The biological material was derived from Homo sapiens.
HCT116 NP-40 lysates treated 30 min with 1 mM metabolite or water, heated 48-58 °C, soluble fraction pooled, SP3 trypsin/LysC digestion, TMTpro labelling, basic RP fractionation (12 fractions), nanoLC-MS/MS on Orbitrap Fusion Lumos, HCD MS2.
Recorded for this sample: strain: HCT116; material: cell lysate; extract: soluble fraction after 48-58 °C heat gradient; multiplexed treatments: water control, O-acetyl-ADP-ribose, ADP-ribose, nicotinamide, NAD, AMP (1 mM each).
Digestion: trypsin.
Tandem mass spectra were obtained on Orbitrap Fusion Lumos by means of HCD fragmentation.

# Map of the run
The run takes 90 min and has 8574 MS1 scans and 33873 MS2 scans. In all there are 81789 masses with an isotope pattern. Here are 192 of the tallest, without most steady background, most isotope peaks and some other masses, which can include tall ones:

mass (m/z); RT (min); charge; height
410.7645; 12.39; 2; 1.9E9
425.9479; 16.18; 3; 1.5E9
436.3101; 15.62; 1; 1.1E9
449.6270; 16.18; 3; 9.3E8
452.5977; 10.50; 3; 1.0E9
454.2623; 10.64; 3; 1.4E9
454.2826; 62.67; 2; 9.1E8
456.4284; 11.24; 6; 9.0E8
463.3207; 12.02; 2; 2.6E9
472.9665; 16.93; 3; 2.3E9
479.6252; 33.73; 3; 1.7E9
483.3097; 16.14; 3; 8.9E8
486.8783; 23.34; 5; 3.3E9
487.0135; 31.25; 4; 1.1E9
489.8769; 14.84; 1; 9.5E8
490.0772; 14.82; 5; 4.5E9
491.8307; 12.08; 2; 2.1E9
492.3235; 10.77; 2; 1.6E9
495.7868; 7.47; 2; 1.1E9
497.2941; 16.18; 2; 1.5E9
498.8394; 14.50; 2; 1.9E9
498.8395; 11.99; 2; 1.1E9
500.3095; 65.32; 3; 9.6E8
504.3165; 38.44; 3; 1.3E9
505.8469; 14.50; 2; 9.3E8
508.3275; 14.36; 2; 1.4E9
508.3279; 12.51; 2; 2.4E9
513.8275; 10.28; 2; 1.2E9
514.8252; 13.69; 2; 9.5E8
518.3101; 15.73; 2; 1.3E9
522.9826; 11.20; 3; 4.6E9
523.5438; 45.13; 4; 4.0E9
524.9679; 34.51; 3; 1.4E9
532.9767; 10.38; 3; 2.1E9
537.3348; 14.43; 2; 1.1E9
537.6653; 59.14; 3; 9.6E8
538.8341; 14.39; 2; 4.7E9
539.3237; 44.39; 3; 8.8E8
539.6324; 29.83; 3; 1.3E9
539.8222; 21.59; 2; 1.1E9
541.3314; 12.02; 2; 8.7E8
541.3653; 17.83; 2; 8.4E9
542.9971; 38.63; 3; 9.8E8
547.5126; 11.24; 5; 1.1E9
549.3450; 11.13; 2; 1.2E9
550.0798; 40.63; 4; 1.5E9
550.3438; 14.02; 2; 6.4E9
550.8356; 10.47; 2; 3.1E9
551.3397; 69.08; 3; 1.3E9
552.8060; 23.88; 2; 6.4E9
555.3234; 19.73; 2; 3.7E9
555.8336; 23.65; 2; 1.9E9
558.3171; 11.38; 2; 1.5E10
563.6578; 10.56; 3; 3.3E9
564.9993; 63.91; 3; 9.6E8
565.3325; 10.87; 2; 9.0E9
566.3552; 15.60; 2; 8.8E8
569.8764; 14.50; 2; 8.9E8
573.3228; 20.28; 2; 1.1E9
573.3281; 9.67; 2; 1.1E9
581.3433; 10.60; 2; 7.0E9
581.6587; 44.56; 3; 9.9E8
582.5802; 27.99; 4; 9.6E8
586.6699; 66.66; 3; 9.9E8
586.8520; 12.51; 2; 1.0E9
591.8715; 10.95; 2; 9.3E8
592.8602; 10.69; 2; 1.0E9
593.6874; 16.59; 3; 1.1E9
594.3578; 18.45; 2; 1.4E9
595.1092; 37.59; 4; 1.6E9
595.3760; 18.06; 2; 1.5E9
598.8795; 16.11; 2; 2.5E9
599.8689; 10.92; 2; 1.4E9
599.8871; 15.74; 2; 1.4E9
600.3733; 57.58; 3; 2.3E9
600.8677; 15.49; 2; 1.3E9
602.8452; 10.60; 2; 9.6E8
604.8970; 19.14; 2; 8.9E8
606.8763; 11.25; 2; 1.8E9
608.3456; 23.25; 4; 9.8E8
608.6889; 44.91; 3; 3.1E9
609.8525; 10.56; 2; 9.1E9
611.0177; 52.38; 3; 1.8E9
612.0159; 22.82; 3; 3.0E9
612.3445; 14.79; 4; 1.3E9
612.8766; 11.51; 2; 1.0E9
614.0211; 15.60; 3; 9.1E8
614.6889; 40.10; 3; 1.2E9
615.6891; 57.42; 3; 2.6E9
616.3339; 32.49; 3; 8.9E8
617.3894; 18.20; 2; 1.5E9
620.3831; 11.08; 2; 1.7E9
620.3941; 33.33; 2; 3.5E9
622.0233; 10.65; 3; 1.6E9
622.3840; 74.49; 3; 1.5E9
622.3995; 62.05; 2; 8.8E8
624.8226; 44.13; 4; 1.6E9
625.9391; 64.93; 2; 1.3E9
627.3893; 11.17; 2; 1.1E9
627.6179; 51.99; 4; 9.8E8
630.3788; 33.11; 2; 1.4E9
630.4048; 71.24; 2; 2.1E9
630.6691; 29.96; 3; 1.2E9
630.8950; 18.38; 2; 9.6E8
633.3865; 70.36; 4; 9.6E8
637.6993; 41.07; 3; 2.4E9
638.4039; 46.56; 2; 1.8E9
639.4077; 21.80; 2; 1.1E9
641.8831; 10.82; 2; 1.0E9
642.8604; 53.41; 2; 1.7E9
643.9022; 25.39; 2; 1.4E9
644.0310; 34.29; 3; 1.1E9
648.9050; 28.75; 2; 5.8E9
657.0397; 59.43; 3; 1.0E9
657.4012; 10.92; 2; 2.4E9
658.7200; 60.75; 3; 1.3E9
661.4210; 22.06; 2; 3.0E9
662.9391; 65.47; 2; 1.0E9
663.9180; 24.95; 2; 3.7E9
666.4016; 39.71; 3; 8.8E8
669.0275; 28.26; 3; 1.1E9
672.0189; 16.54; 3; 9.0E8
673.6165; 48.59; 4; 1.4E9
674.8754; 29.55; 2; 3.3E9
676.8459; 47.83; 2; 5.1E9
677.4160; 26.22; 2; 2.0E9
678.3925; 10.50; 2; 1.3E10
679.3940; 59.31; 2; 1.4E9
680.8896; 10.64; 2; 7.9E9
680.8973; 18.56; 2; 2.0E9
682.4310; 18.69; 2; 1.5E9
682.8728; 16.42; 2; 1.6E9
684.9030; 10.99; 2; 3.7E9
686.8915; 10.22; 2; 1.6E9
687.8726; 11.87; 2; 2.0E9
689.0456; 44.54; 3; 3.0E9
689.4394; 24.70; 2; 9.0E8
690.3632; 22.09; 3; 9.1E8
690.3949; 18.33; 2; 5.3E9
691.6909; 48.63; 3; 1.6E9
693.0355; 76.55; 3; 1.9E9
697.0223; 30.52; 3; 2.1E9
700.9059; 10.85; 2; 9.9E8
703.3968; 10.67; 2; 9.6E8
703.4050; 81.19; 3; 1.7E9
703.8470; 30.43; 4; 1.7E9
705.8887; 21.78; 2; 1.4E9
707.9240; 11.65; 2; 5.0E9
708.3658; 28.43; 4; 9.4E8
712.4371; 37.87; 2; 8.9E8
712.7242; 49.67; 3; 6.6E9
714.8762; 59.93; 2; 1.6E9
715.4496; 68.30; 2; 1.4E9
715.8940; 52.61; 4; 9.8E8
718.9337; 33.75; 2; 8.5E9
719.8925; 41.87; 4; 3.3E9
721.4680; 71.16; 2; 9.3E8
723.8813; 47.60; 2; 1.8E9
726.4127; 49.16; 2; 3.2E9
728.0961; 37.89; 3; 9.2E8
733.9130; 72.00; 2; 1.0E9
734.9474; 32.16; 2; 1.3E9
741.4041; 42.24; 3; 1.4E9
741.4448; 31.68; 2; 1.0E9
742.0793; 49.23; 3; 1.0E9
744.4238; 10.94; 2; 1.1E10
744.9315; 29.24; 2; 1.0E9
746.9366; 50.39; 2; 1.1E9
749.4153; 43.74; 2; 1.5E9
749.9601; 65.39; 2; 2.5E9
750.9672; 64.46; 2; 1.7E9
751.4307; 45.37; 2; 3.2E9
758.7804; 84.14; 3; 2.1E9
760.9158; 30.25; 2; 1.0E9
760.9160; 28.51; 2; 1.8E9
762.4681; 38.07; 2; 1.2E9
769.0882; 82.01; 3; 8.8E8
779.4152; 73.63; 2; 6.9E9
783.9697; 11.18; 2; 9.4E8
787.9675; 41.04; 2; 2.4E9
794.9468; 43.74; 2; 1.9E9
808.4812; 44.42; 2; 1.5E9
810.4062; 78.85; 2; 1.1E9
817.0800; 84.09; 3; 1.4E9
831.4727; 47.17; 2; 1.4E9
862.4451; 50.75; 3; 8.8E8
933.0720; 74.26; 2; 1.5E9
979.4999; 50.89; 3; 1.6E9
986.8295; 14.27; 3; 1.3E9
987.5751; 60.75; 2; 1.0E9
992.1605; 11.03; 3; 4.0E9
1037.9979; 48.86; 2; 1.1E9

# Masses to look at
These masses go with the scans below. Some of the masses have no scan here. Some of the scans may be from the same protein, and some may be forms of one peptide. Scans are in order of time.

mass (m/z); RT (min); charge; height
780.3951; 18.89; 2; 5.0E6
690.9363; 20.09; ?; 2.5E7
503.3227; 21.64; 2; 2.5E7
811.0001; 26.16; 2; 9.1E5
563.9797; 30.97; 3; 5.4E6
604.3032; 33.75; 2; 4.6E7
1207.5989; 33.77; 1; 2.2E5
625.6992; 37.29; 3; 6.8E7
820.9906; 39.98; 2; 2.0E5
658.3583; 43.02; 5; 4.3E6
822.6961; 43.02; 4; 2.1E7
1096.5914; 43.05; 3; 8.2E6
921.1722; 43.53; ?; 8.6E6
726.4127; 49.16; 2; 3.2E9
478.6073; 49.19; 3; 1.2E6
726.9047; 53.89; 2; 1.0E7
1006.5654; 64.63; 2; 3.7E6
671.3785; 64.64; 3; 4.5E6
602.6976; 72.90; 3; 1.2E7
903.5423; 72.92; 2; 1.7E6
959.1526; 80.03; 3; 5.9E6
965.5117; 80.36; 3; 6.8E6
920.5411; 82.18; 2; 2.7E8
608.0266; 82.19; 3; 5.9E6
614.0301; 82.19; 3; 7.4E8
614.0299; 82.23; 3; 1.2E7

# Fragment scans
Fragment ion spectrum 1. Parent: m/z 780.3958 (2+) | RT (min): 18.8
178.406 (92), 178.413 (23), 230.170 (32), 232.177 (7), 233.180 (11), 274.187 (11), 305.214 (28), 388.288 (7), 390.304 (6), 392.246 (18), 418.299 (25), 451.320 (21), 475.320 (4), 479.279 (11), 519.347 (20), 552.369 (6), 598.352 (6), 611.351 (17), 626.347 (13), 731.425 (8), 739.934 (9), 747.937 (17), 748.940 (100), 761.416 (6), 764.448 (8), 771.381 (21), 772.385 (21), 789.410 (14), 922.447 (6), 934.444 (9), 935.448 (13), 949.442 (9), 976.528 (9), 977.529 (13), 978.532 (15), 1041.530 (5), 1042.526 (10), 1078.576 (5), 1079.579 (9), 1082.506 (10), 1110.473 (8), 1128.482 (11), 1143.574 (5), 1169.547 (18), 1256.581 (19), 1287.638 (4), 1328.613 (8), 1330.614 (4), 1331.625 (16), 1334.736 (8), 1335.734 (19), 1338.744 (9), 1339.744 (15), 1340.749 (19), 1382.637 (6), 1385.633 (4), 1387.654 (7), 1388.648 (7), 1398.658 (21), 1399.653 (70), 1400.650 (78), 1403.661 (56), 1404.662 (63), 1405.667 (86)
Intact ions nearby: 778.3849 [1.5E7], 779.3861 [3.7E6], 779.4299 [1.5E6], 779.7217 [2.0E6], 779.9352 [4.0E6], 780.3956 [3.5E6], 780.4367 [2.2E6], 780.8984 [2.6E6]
Peptide: [+304.2071]-SSFYC[+57.0215]C[+57.0215]K[+304.2071]
Confidence: 0.90
Fragment assignments:
  451.320 y1
  611.351 y2
  771.381 y3
  934.444 y4
  392.246 b1
  479.279 b2
  626.347 b3
  789.410 b4
  949.442 b5
  598.352 a3
  761.416 a4
  305.214 cleaved tag
  772.385 y3 isotope

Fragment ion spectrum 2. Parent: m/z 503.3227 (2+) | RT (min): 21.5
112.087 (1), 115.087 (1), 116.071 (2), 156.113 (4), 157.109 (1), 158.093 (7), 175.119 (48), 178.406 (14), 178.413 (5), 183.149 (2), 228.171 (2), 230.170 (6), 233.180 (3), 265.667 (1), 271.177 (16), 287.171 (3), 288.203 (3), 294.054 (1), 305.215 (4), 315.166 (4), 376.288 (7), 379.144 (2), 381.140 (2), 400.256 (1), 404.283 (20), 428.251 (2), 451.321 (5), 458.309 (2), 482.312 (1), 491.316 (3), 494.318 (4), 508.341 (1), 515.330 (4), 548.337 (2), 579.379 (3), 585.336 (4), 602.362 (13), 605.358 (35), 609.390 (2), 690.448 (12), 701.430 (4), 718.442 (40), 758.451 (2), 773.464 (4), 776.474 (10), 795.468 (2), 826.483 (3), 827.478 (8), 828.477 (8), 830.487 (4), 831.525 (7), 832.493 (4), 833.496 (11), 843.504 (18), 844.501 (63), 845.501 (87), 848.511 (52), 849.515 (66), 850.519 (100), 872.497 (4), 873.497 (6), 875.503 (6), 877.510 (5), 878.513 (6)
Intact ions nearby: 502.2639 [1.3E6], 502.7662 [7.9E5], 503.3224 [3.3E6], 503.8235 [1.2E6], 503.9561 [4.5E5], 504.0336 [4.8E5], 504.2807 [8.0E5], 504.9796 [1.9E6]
Peptide: [+304.2071]-VSGGILR
Confidence: 0.99
Fragment assignments:
  175.119 y1
  288.203 y2
  458.309 y4
  515.330 y5
  602.362 y6
  404.283 b1
  491.316 b2
  548.337 b3
  605.358 b4
  718.442 b5
  831.525 b6
  157.109 y1-H2O
  158.093 y1-NH3
  271.177 y2-NH3
  585.336 y6-NH3
  376.288 a1
  690.448 a5
  494.318 p-H2O++
  315.166 int. SGGI
  112.087 imm. R-NH3
  305.215 cleaved tag

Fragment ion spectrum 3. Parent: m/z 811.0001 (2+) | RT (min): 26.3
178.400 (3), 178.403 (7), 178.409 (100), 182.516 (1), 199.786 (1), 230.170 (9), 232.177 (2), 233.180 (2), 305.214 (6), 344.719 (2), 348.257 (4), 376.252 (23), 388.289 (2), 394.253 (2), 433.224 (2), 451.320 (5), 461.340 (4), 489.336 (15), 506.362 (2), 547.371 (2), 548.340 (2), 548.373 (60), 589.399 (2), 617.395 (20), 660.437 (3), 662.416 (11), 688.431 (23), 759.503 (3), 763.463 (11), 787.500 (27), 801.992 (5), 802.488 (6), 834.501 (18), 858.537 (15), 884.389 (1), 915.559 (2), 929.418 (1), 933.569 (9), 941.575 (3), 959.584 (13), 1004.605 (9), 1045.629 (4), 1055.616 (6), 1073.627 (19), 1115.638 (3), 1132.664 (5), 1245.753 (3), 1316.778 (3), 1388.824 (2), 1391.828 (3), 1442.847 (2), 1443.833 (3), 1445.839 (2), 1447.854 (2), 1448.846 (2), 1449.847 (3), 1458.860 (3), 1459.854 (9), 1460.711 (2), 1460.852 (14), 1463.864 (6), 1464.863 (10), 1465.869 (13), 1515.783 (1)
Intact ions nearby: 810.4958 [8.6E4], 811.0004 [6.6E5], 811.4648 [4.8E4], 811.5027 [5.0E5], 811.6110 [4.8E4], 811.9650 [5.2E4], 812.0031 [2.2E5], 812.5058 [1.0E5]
Peptide: [+304.2071]-AIQAVATNPK[+304.2071]
Confidence: 0.99
Fragment assignments:
  451.320 y1
  548.373 y2
  662.416 y3
  763.463 y4
  834.501 y5
  933.569 y6
  1004.605 y7
  1132.664 y8
  1245.753 y9
  376.252 b1
  489.336 b2
  617.395 b3
  688.431 b4
  787.500 b5
  858.537 b6
  959.584 b7
  1073.627 b8
  915.559 y6-H2O
  1115.638 y8-NH3
  941.575 b7-H2O
  1055.616 b8-H2O
  348.257 a1
  461.340 a2
  589.399 a3
  660.437 a4
  759.503 a5
  1045.629 a8
  801.992 p-H2O++
  802.488 p-NH3++
  305.214 cleaved tag

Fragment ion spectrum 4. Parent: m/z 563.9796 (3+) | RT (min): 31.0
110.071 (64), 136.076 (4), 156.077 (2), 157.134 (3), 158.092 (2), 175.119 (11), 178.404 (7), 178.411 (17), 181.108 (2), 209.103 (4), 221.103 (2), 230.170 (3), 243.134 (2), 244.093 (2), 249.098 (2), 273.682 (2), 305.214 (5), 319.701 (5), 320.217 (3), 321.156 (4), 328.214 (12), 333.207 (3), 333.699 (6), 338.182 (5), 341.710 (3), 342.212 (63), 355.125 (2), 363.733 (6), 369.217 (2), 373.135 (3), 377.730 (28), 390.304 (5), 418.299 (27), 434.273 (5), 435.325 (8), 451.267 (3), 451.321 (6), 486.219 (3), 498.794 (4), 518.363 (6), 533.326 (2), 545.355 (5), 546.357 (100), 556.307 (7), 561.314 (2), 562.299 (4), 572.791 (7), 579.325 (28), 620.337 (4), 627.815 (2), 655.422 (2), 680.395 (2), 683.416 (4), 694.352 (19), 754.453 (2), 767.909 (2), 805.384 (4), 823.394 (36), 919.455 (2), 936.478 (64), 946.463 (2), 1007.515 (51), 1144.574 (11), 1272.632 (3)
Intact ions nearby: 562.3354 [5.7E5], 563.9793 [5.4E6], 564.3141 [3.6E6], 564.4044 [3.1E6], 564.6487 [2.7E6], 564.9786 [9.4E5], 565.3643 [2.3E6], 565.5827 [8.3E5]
Peptide: [+304.2071]-LQHALEDQIYR
Confidence: 0.99
Fragment assignments:
  175.119 y1
  338.182 y2
  451.267 y3
  579.325 y4
  694.352 y5
  823.394 y6
  936.478 y7
  1007.515 y8
  1144.574 y9
  572.791 y9++
  1272.632 y10
  418.299 b1
  546.357 b2
  683.416 b3
  342.212 b3++
  754.453 b4
  377.730 b4++
  434.273 b5++
  498.794 b6++
  556.307 b7++
  620.337 b8++
  158.092 y1-NH3
  321.156 y2-NH3
  561.314 y4-H2O
  562.299 y4-NH3
  805.384 y6-H2O
  919.455 y7-NH3
  627.815 y10-H2O++
  333.207 b3-H2O++
  333.699 b3-NH3++
  369.217 b4-NH3++
  390.304 a1
  518.363 a2
  655.422 a3
  181.108 int. HA-CO
  209.103 int. HA
  243.134 int. LE
  244.093 int. DQ
  355.125 int. EDQ-H2O
  373.135 int. EDQ
  486.219 int. LEDQ
  110.071 imm. H
  136.076 imm. Y
  305.214 cleaved tag

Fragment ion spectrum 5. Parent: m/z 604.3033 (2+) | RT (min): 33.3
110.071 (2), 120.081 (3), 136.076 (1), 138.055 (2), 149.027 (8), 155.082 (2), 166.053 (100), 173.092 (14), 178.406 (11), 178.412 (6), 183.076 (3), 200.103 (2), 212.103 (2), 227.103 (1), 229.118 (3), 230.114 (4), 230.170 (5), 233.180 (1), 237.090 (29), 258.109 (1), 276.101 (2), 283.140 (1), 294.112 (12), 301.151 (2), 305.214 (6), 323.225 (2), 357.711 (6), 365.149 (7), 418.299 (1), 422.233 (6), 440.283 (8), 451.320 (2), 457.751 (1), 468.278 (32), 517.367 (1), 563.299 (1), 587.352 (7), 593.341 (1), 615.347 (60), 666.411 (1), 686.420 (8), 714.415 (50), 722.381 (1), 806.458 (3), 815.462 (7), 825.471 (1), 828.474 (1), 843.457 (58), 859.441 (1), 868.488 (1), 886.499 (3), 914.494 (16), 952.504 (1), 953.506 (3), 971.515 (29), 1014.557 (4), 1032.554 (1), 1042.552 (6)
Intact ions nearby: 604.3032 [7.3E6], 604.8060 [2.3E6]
Peptide: [+304.2071]-YFVEAGAM[+15.9949]
Confidence: 0.99
Fragment assignments:
  166.053 y1
  237.090 y2
  294.112 y3
  365.149 y4
  468.278 b1
  615.347 b2
  714.415 b3
  843.457 b4
  914.494 b5
  971.515 b6
  1042.552 b7
  173.092 y2-CH4SO
  230.114 y3-CH4SO
  276.101 y3-H2O
  301.151 y4-CH4SO
  953.506 b6-H2O
  440.283 a1
  587.352 a2
  686.420 a3
  815.462 a4
  886.499 a5
  1014.557 a7
  200.103 int. AGA
  229.118 int. VE
  258.109 int. EAG
  120.081 imm. F
  136.076 imm. Y
  305.214 cleaved tag

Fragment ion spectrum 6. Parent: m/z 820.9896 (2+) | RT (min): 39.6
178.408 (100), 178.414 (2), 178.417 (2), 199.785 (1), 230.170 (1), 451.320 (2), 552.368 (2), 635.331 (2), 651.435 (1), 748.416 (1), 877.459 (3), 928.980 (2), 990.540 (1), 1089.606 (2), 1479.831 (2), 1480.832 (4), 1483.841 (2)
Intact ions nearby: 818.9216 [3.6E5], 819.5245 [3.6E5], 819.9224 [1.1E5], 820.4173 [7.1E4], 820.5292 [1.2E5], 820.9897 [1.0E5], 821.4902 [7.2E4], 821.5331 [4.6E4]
Peptide: [+304.2071]-SQDLELVTK[+304.2071]
Confidence: 0.90
Fragment assignments:
  451.320 y1
  552.368 y2
  651.435 y3
  635.331 b3
  748.416 b4
  877.459 b5
  990.540 b6
  1089.606 b7

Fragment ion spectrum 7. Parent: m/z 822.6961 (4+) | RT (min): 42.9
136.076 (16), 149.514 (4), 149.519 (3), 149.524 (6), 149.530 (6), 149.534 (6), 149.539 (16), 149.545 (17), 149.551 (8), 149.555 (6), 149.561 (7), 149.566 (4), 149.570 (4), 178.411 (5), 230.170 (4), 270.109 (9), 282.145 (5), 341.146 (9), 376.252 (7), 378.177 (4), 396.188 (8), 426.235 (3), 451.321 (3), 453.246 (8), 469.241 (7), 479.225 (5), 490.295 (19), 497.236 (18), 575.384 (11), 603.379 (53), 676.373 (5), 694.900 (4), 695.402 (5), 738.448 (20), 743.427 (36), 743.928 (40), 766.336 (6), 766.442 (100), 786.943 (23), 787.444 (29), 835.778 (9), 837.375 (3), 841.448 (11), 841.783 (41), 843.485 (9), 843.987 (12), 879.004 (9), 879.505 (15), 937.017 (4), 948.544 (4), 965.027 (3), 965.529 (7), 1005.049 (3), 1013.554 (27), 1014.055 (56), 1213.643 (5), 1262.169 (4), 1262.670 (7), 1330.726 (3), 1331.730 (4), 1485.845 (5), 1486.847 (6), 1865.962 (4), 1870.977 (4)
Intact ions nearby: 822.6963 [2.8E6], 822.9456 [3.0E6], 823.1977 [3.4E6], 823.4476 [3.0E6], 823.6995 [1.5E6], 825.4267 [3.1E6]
Peptide: [+304.2071]-ANLYPPSNTPGDALSPGGGLRPNGQTK[+304.2071]
Confidence: 0.99
Fragment assignments:
  451.321 y1
  948.544 y6
  694.900 y11++
  1485.845 y12
  743.427 y12++
  786.943 y13++
  843.485 y14++
  879.004 y15++
  965.027 y17++
  1013.554 y18++
  841.448 y23+++
  376.252 b1
  490.295 b2
  603.379 b3
  766.442 b4
  1262.670 b9
  1005.049 y18-NH3++
  575.384 a3
  738.448 a4
  270.109 int. PGD
  282.145 int. PPS
  341.146 int. PGDA
  396.188 int. PPSN
  497.236 int. PPSNT
  136.076 imm. Y
  695.402 y11++ isotope
  743.928 y12++ isotope
  787.444 y13++ isotope
  843.987 y14++ isotope
  879.505 y15++ isotope
  965.529 y17++ isotope
  1014.055 y18++ isotope
  1486.847 y12 isotope

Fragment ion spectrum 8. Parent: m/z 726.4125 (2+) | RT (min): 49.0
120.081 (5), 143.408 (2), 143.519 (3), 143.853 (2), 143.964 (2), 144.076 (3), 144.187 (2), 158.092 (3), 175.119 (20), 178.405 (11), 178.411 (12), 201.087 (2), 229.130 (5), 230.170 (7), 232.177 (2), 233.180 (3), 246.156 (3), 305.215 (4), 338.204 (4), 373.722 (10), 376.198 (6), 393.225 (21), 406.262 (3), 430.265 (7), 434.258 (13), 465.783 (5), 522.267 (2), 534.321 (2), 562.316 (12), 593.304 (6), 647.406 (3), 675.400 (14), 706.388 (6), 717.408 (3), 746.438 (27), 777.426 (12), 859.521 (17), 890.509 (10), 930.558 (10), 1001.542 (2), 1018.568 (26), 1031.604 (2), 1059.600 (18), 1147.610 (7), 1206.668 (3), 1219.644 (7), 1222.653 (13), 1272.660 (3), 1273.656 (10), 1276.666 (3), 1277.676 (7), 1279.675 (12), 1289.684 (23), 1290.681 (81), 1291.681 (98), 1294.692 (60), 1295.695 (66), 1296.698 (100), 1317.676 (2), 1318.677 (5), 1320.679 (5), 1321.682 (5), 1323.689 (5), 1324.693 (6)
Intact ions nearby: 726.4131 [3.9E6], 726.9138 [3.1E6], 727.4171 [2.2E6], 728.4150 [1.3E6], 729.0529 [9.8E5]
Peptide: [+304.2071]-EQLAIAEFAR
Confidence: 0.99
Fragment assignments:
  175.119 y1
  246.156 y2
  393.225 y3
  522.267 y4
  593.304 y5
  706.388 y6
  777.426 y7
  890.509 y8
  1018.568 y9
  434.258 b1
  562.316 b2
  675.400 b3
  746.438 b4
  859.521 b5
  930.558 b6
  1059.600 b7
  1206.668 b8
  158.092 y1-NH3
  229.130 y2-NH3
  376.198 y3-NH3
  1001.542 y9-NH3
  406.262 a1
  534.321 a2
  647.406 a3
  1031.604 a7
  717.408 p-H2O++
  120.081 imm. F
  305.215 cleaved tag

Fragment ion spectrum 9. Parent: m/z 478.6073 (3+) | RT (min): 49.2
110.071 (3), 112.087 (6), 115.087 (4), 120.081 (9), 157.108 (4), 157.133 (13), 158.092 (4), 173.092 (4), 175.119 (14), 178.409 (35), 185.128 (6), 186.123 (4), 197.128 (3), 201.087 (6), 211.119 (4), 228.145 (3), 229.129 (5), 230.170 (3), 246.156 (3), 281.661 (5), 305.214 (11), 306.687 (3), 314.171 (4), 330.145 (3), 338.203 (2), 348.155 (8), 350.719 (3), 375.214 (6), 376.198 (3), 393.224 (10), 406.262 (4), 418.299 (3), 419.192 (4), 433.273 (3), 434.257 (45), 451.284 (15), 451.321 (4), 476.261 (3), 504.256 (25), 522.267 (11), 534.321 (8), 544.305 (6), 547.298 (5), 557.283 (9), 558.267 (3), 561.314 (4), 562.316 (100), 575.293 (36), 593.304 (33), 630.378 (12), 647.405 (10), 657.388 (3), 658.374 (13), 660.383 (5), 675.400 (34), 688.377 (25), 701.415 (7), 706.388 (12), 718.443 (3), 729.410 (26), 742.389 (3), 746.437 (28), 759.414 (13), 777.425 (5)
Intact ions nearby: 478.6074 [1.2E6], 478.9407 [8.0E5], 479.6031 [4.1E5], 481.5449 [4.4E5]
Peptide: no confident match

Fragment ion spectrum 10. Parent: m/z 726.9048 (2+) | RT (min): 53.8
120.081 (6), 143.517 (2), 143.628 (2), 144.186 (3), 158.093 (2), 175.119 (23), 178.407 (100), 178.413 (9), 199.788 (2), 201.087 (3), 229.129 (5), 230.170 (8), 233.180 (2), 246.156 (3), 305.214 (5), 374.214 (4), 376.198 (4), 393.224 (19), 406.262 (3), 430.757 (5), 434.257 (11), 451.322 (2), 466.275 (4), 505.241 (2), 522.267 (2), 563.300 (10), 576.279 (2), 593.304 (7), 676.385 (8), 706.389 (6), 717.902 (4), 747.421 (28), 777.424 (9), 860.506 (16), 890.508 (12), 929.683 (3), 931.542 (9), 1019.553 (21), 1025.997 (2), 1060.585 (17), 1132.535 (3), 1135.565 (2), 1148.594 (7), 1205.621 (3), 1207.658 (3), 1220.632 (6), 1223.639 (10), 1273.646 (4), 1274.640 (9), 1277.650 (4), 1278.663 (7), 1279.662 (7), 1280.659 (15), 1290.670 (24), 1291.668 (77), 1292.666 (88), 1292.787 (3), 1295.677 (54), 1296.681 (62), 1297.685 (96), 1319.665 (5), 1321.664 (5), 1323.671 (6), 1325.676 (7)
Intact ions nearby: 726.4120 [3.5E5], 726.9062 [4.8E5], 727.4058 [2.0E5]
Against scan 8, this peptide measures about 0.98 Da heavier. The peaks in common include that scan's y1, y2, y3, y4, y5, y6, y7 and y8. Shifted by that mass: scan 8's b2 to 563.300, b3 to 676.385, b4 to 747.421, b5 to 860.506, b6 to 931.542.
Peptide: [+304.2071]-EQ[+0.9840]LAIAEFAR
Confidence: 0.99
Fragment assignments:
  175.119 y1
  246.156 y2
  393.224 y3
  522.267 y4
  593.304 y5
  706.389 y6
  777.424 y7
  890.508 y8
  1019.553 y9
  434.257 b1
  563.300 b2
  676.385 b3
  747.421 b4
  860.506 b5
  931.542 b6
  1060.585 b7
  1207.658 b8
  158.093 y1-NH3
  229.129 y2-NH3
  376.198 y3-NH3
  505.241 y4-NH3
  576.279 y5-NH3
  406.262 a1
  717.902 p-H2O++
  120.081 imm. F
  305.214 cleaved tag

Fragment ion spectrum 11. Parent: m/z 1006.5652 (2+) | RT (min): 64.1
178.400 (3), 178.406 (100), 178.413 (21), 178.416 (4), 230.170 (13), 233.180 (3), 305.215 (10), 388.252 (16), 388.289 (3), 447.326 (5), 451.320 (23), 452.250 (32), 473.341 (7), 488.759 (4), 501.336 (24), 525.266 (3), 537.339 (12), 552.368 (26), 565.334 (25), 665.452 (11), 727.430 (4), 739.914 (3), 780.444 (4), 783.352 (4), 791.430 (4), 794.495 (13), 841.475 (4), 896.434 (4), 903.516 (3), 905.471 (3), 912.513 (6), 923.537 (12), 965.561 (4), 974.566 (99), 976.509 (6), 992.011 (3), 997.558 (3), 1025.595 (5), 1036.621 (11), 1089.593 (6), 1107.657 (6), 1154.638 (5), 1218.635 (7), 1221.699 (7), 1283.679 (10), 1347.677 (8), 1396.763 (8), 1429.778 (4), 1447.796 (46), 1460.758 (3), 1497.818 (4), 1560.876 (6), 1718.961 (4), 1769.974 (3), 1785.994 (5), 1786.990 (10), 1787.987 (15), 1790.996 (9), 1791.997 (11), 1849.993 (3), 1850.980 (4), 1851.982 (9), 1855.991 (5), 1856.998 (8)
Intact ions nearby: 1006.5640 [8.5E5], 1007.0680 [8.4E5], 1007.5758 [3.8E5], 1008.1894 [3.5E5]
Peptide: [+304.2071]-M[+15.9949]IPENALEEITK[+304.2071]
Confidence: 0.99
Fragment assignments:
  451.320 y1
  552.368 y2
  665.452 y3
  794.495 y4
  923.537 y5
  1036.621 y6
  1107.657 y7
  1221.699 y8
  1447.796 y10
  1560.876 y11
  452.250 b1
  565.334 b2
  791.430 b4
  905.471 b5
  976.509 b6
  1089.593 b7
  1218.635 b8
  1347.677 b9
  1460.758 b10
  1429.778 y10-H2O
  501.336 b2-CH4SO
  727.430 b4-CH4SO
  841.475 b5-CH4SO
  912.513 b6-CH4SO
  1025.595 b7-CH4SO
  1154.638 b8-CH4SO
  1283.679 b9-CH4SO
  1396.763 b10-CH4SO
  1497.818 b11-CH4SO
  537.339 a2
  974.566 p-CH4SO++
  997.558 p-H2O++
  525.266 int. PENAL
  305.215 cleaved tag

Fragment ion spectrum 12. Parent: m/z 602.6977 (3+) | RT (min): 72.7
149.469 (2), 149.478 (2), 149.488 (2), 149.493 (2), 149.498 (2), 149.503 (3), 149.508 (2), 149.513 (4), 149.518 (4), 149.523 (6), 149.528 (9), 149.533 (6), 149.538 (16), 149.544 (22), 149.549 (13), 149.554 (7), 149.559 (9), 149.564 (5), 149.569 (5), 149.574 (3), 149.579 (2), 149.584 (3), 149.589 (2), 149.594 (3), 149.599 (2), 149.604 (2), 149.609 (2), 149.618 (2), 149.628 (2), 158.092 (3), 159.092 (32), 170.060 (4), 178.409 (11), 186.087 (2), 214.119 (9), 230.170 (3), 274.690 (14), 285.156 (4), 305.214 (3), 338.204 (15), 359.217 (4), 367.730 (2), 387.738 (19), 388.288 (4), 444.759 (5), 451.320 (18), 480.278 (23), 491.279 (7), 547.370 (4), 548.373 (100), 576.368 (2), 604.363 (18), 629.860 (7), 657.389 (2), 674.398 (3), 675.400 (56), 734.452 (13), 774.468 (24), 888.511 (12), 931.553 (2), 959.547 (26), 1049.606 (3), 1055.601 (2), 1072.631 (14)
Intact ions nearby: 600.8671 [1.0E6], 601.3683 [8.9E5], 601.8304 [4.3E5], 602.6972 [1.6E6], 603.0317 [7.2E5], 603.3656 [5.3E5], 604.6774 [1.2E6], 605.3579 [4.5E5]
Peptide: [+304.2071]-GEIAVNALWPK[+304.2071]
Confidence: 0.99
Fragment assignments:
  451.320 y1
  548.373 y2
  274.690 y2++
  734.452 y3
  367.730 y3++
  491.279 b2
  604.363 b3
  675.400 b4
  774.468 b5
  888.511 b6
  959.547 b7
  1072.631 b8
  359.217 y3-NH3++
  657.389 b4-H2O
  1055.601 b8-NH3
  576.368 a3
  931.553 a7
  158.092 int. NA-CO
  186.087 int. NA
  214.119 int. VN
  285.156 int. AVN
  159.092 imm. W
  305.214 cleaved tag

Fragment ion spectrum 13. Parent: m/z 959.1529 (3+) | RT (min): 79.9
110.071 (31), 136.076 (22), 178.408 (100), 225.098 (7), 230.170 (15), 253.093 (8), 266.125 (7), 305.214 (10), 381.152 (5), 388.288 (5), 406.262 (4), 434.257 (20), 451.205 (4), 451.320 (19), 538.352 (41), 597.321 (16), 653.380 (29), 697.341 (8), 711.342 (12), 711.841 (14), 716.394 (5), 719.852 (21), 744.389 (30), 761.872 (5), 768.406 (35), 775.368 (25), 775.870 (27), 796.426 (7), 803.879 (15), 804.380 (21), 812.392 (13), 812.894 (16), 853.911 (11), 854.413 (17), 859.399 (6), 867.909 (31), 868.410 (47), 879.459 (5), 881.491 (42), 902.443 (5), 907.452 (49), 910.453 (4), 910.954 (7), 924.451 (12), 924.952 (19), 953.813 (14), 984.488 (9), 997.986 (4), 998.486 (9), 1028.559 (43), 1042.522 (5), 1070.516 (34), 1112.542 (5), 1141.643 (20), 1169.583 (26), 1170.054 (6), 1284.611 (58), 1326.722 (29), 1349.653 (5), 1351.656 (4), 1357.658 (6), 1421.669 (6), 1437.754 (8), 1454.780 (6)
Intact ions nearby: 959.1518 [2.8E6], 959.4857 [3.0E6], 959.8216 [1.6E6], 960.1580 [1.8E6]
Peptide: [+304.2071]-EYFYYVDHQGQLFLDDSK[+304.2071]
Confidence: 0.99
Fragment assignments:
  451.320 y1
  538.352 y2
  653.380 y3
  768.406 y4
  881.491 y5
  1028.559 y6
  1141.643 y7
  1326.722 y9
  1454.780 y10
  796.426 y11++
  434.257 b1
  597.321 b2
  744.389 b3
  907.452 b4
  1070.516 b5
  1169.583 b6
  1284.611 b7
  1421.669 b8
  711.342 b8++
  775.368 b9++
  803.879 b10++
  867.909 b11++
  924.451 b12++
  997.986 b13++
  1437.754 y10-NH3
  859.399 b11-NH3++
  406.262 a1
  716.394 a3
  879.459 a4
  1042.522 a5
  225.098 int. DH-CO
  253.093 int. DH
  266.125 int. HQ
  381.152 int. DHQ
  451.205 int. HQGQ
  110.071 imm. H
  136.076 imm. Y
  305.214 cleaved tag
  711.841 b8++ isotope
  775.870 b9++ isotope
  804.380 b10++ isotope
  868.410 b11++ isotope
  924.952 b12++ isotope
  998.486 b13++ isotope

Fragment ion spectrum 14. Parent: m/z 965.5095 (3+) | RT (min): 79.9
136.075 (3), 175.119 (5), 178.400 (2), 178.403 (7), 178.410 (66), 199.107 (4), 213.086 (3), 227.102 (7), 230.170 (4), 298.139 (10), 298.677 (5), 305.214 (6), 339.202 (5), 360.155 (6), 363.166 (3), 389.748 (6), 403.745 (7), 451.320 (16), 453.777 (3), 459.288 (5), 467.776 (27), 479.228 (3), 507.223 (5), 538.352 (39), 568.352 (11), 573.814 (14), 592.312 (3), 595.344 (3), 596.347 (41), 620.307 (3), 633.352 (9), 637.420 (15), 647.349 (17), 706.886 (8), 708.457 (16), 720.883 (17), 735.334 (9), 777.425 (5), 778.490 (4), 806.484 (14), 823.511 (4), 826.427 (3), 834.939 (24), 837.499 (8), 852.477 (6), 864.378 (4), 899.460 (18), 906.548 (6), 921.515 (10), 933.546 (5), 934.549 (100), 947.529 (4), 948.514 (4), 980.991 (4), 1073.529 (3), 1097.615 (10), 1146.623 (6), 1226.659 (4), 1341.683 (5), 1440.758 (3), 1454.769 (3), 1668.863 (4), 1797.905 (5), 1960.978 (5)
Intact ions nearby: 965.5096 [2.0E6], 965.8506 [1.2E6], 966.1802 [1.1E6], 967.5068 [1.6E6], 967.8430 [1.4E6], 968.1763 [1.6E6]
Peptide: [+304.2071]-PGHPLQPDFFLDEYPEAVSK[+304.2071]
Confidence: 0.99
Fragment assignments:
  451.320 y1
  538.352 y2
  637.420 y3
  708.457 y4
  837.499 y5
  1097.615 y7
  1226.659 y8
  1341.683 y9
  1454.769 y10
  459.288 b2
  596.347 b3
  298.677 b3++
  806.484 b5
  403.745 b5++
  934.549 b6
  467.776 b6++
  1146.623 b8
  573.814 b8++
  647.349 b9++
  1440.758 b10
  720.883 b10++
  777.425 b11++
  1668.863 b12
  834.939 b12++
  1797.905 b13
  899.460 b13++
  1960.978 b14
  980.991 b14++
  826.427 b12-NH3++
  568.352 a3
  778.490 a5
  906.548 a6
  199.107 int. PE-CO
  213.086 int. PD
  227.102 int. PE
  298.139 int. PEA
  339.202 int. PLQ
  360.155 int. PDF
  507.223 int. PDFF
  620.307 int. PDFFL
  735.334 int. PDFFLD
  136.075 imm. Y
  305.214 cleaved tag

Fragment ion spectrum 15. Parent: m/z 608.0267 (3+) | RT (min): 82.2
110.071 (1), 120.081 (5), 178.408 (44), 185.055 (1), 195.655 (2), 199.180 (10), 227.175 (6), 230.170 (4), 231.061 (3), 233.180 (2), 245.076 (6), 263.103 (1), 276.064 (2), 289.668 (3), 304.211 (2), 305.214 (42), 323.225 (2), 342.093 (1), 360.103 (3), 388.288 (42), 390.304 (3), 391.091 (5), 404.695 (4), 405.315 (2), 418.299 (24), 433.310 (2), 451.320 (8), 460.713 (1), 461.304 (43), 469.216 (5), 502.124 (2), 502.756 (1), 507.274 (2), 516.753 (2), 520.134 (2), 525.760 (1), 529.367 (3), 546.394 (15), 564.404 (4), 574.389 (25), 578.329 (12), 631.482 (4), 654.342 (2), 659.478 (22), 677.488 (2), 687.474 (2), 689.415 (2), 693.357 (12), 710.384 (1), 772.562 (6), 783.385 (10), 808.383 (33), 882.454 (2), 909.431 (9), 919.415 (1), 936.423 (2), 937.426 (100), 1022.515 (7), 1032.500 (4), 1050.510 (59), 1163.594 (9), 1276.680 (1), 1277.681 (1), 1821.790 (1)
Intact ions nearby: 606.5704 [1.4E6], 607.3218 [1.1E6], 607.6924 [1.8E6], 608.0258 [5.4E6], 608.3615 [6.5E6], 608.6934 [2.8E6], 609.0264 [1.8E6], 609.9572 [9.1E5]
Peptide: unidentified

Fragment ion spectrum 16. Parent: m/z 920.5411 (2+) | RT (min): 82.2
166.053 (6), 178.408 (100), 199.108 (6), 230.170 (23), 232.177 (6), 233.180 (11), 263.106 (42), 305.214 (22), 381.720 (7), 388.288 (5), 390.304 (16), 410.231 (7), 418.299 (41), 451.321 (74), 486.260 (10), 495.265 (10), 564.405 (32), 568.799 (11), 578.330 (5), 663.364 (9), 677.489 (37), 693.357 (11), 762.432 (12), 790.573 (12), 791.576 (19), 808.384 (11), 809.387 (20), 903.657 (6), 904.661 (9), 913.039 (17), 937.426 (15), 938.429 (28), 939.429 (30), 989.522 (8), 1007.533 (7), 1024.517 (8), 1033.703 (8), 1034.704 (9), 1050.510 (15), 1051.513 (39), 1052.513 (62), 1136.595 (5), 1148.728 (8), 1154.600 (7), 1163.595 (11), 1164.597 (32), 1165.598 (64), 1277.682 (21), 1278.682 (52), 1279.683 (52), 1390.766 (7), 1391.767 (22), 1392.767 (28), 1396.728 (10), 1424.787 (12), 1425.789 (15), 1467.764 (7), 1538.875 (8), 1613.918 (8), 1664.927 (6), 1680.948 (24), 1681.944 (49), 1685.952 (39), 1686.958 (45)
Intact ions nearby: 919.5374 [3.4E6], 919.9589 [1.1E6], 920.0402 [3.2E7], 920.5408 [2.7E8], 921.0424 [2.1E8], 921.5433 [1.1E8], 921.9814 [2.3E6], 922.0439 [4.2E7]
Peptide: [+304.2071]-IC[+57.0215]DDELILIK[+304.2071]
Confidence: 0.99
Fragment assignments:
  451.321 y1
  564.405 y2
  677.489 y3
  790.573 y4
  903.657 y5
  418.299 b1
  578.330 b2
  693.357 b3
  808.384 b4
  937.426 b5
  1050.510 b6
  1163.595 b7
  390.304 a1
  305.214 cleaved tag

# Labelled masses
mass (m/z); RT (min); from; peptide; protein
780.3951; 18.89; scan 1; [+304.2071]-SSFYC[+57.0215]C[+57.0215]K[+304.2071]; EGLN1
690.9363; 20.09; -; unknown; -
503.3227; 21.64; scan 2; [+304.2071]-VSGGILR; EGLN1
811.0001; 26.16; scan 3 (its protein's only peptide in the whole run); [+304.2071]-AIQAVATNPK[+304.2071]; UTP25 (rests on one peptide)
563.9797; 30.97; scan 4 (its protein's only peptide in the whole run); [+304.2071]-LQHALEDQIYR; SMG8 (rests on one peptide)
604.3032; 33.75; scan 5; [+304.2071]-YFVEAGAM[+15.9949]; TCP1
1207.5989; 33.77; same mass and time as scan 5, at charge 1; [+304.2071]-YFVEAGAM[+15.9949]; TCP1
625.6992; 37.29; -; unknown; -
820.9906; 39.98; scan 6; [+304.2071]-SQDLELVTK[+304.2071]; DFFA
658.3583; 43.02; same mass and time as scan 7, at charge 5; [+304.2071]-ANLYPPSNTPGDALSPGGGLRPNGQTK[+304.2071]; EGLN1
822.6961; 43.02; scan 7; [+304.2071]-ANLYPPSNTPGDALSPGGGLRPNGQTK[+304.2071]; EGLN1
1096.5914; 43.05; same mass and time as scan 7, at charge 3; [+304.2071]-ANLYPPSNTPGDALSPGGGLRPNGQTK[+304.2071]; EGLN1
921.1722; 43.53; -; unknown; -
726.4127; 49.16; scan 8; [+304.2071]-EQLAIAEFAR; TCP1
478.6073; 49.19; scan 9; unknown; -
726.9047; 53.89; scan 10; [+304.2071]-EQ[+0.9840]LAIAEFAR; TCP1
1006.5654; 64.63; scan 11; [+304.2071]-M[+15.9949]IPENALEEITK[+304.2071]; NRBP1
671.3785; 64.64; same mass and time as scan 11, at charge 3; [+304.2071]-M[+15.9949]IPENALEEITK[+304.2071]; NRBP1
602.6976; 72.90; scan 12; [+304.2071]-GEIAVNALWPK[+304.2071]; HSDL2
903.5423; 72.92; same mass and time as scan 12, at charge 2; [+304.2071]-GEIAVNALWPK[+304.2071]; HSDL2
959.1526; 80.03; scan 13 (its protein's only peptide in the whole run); [+304.2071]-EYFYYVDHQGQLFLDDSK[+304.2071]; C8orf82 (rests on one peptide)
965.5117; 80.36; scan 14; [+304.2071]-PGHPLQPDFFLDEYPEAVSK[+304.2071]; HSDL2
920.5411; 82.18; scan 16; [+304.2071]-IC[+57.0215]DDELILIK[+304.2071]; TCP1
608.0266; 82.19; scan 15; unknown; -
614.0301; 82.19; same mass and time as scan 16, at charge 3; [+304.2071]-IC[+57.0215]DDELILIK[+304.2071]; TCP1
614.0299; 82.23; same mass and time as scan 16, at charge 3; [+304.2071]-IC[+57.0215]DDELILIK[+304.2071]; TCP1

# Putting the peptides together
- Scans 1, 2 and 7: 3 peptides of Egl nine homolog 1 (EGLN1, Q9GZT9). These scans cover residues 38-44, 160-186 and 338-344 of its 426 residues.
- Scans 5, 8, 10 and 16: 3 peptides of T-complex protein 1 subunit alpha (TCP1, P17987). These scans cover residues 299-306, 356-365 and 434-443 of its 556 residues.
- Scans 12 and 14: 2 peptides of Hydroxysteroid dehydrogenase-like protein 2 (HSDL2, Q6YN16). These scans cover residues 188-198 and 264-283 of its 418 residues.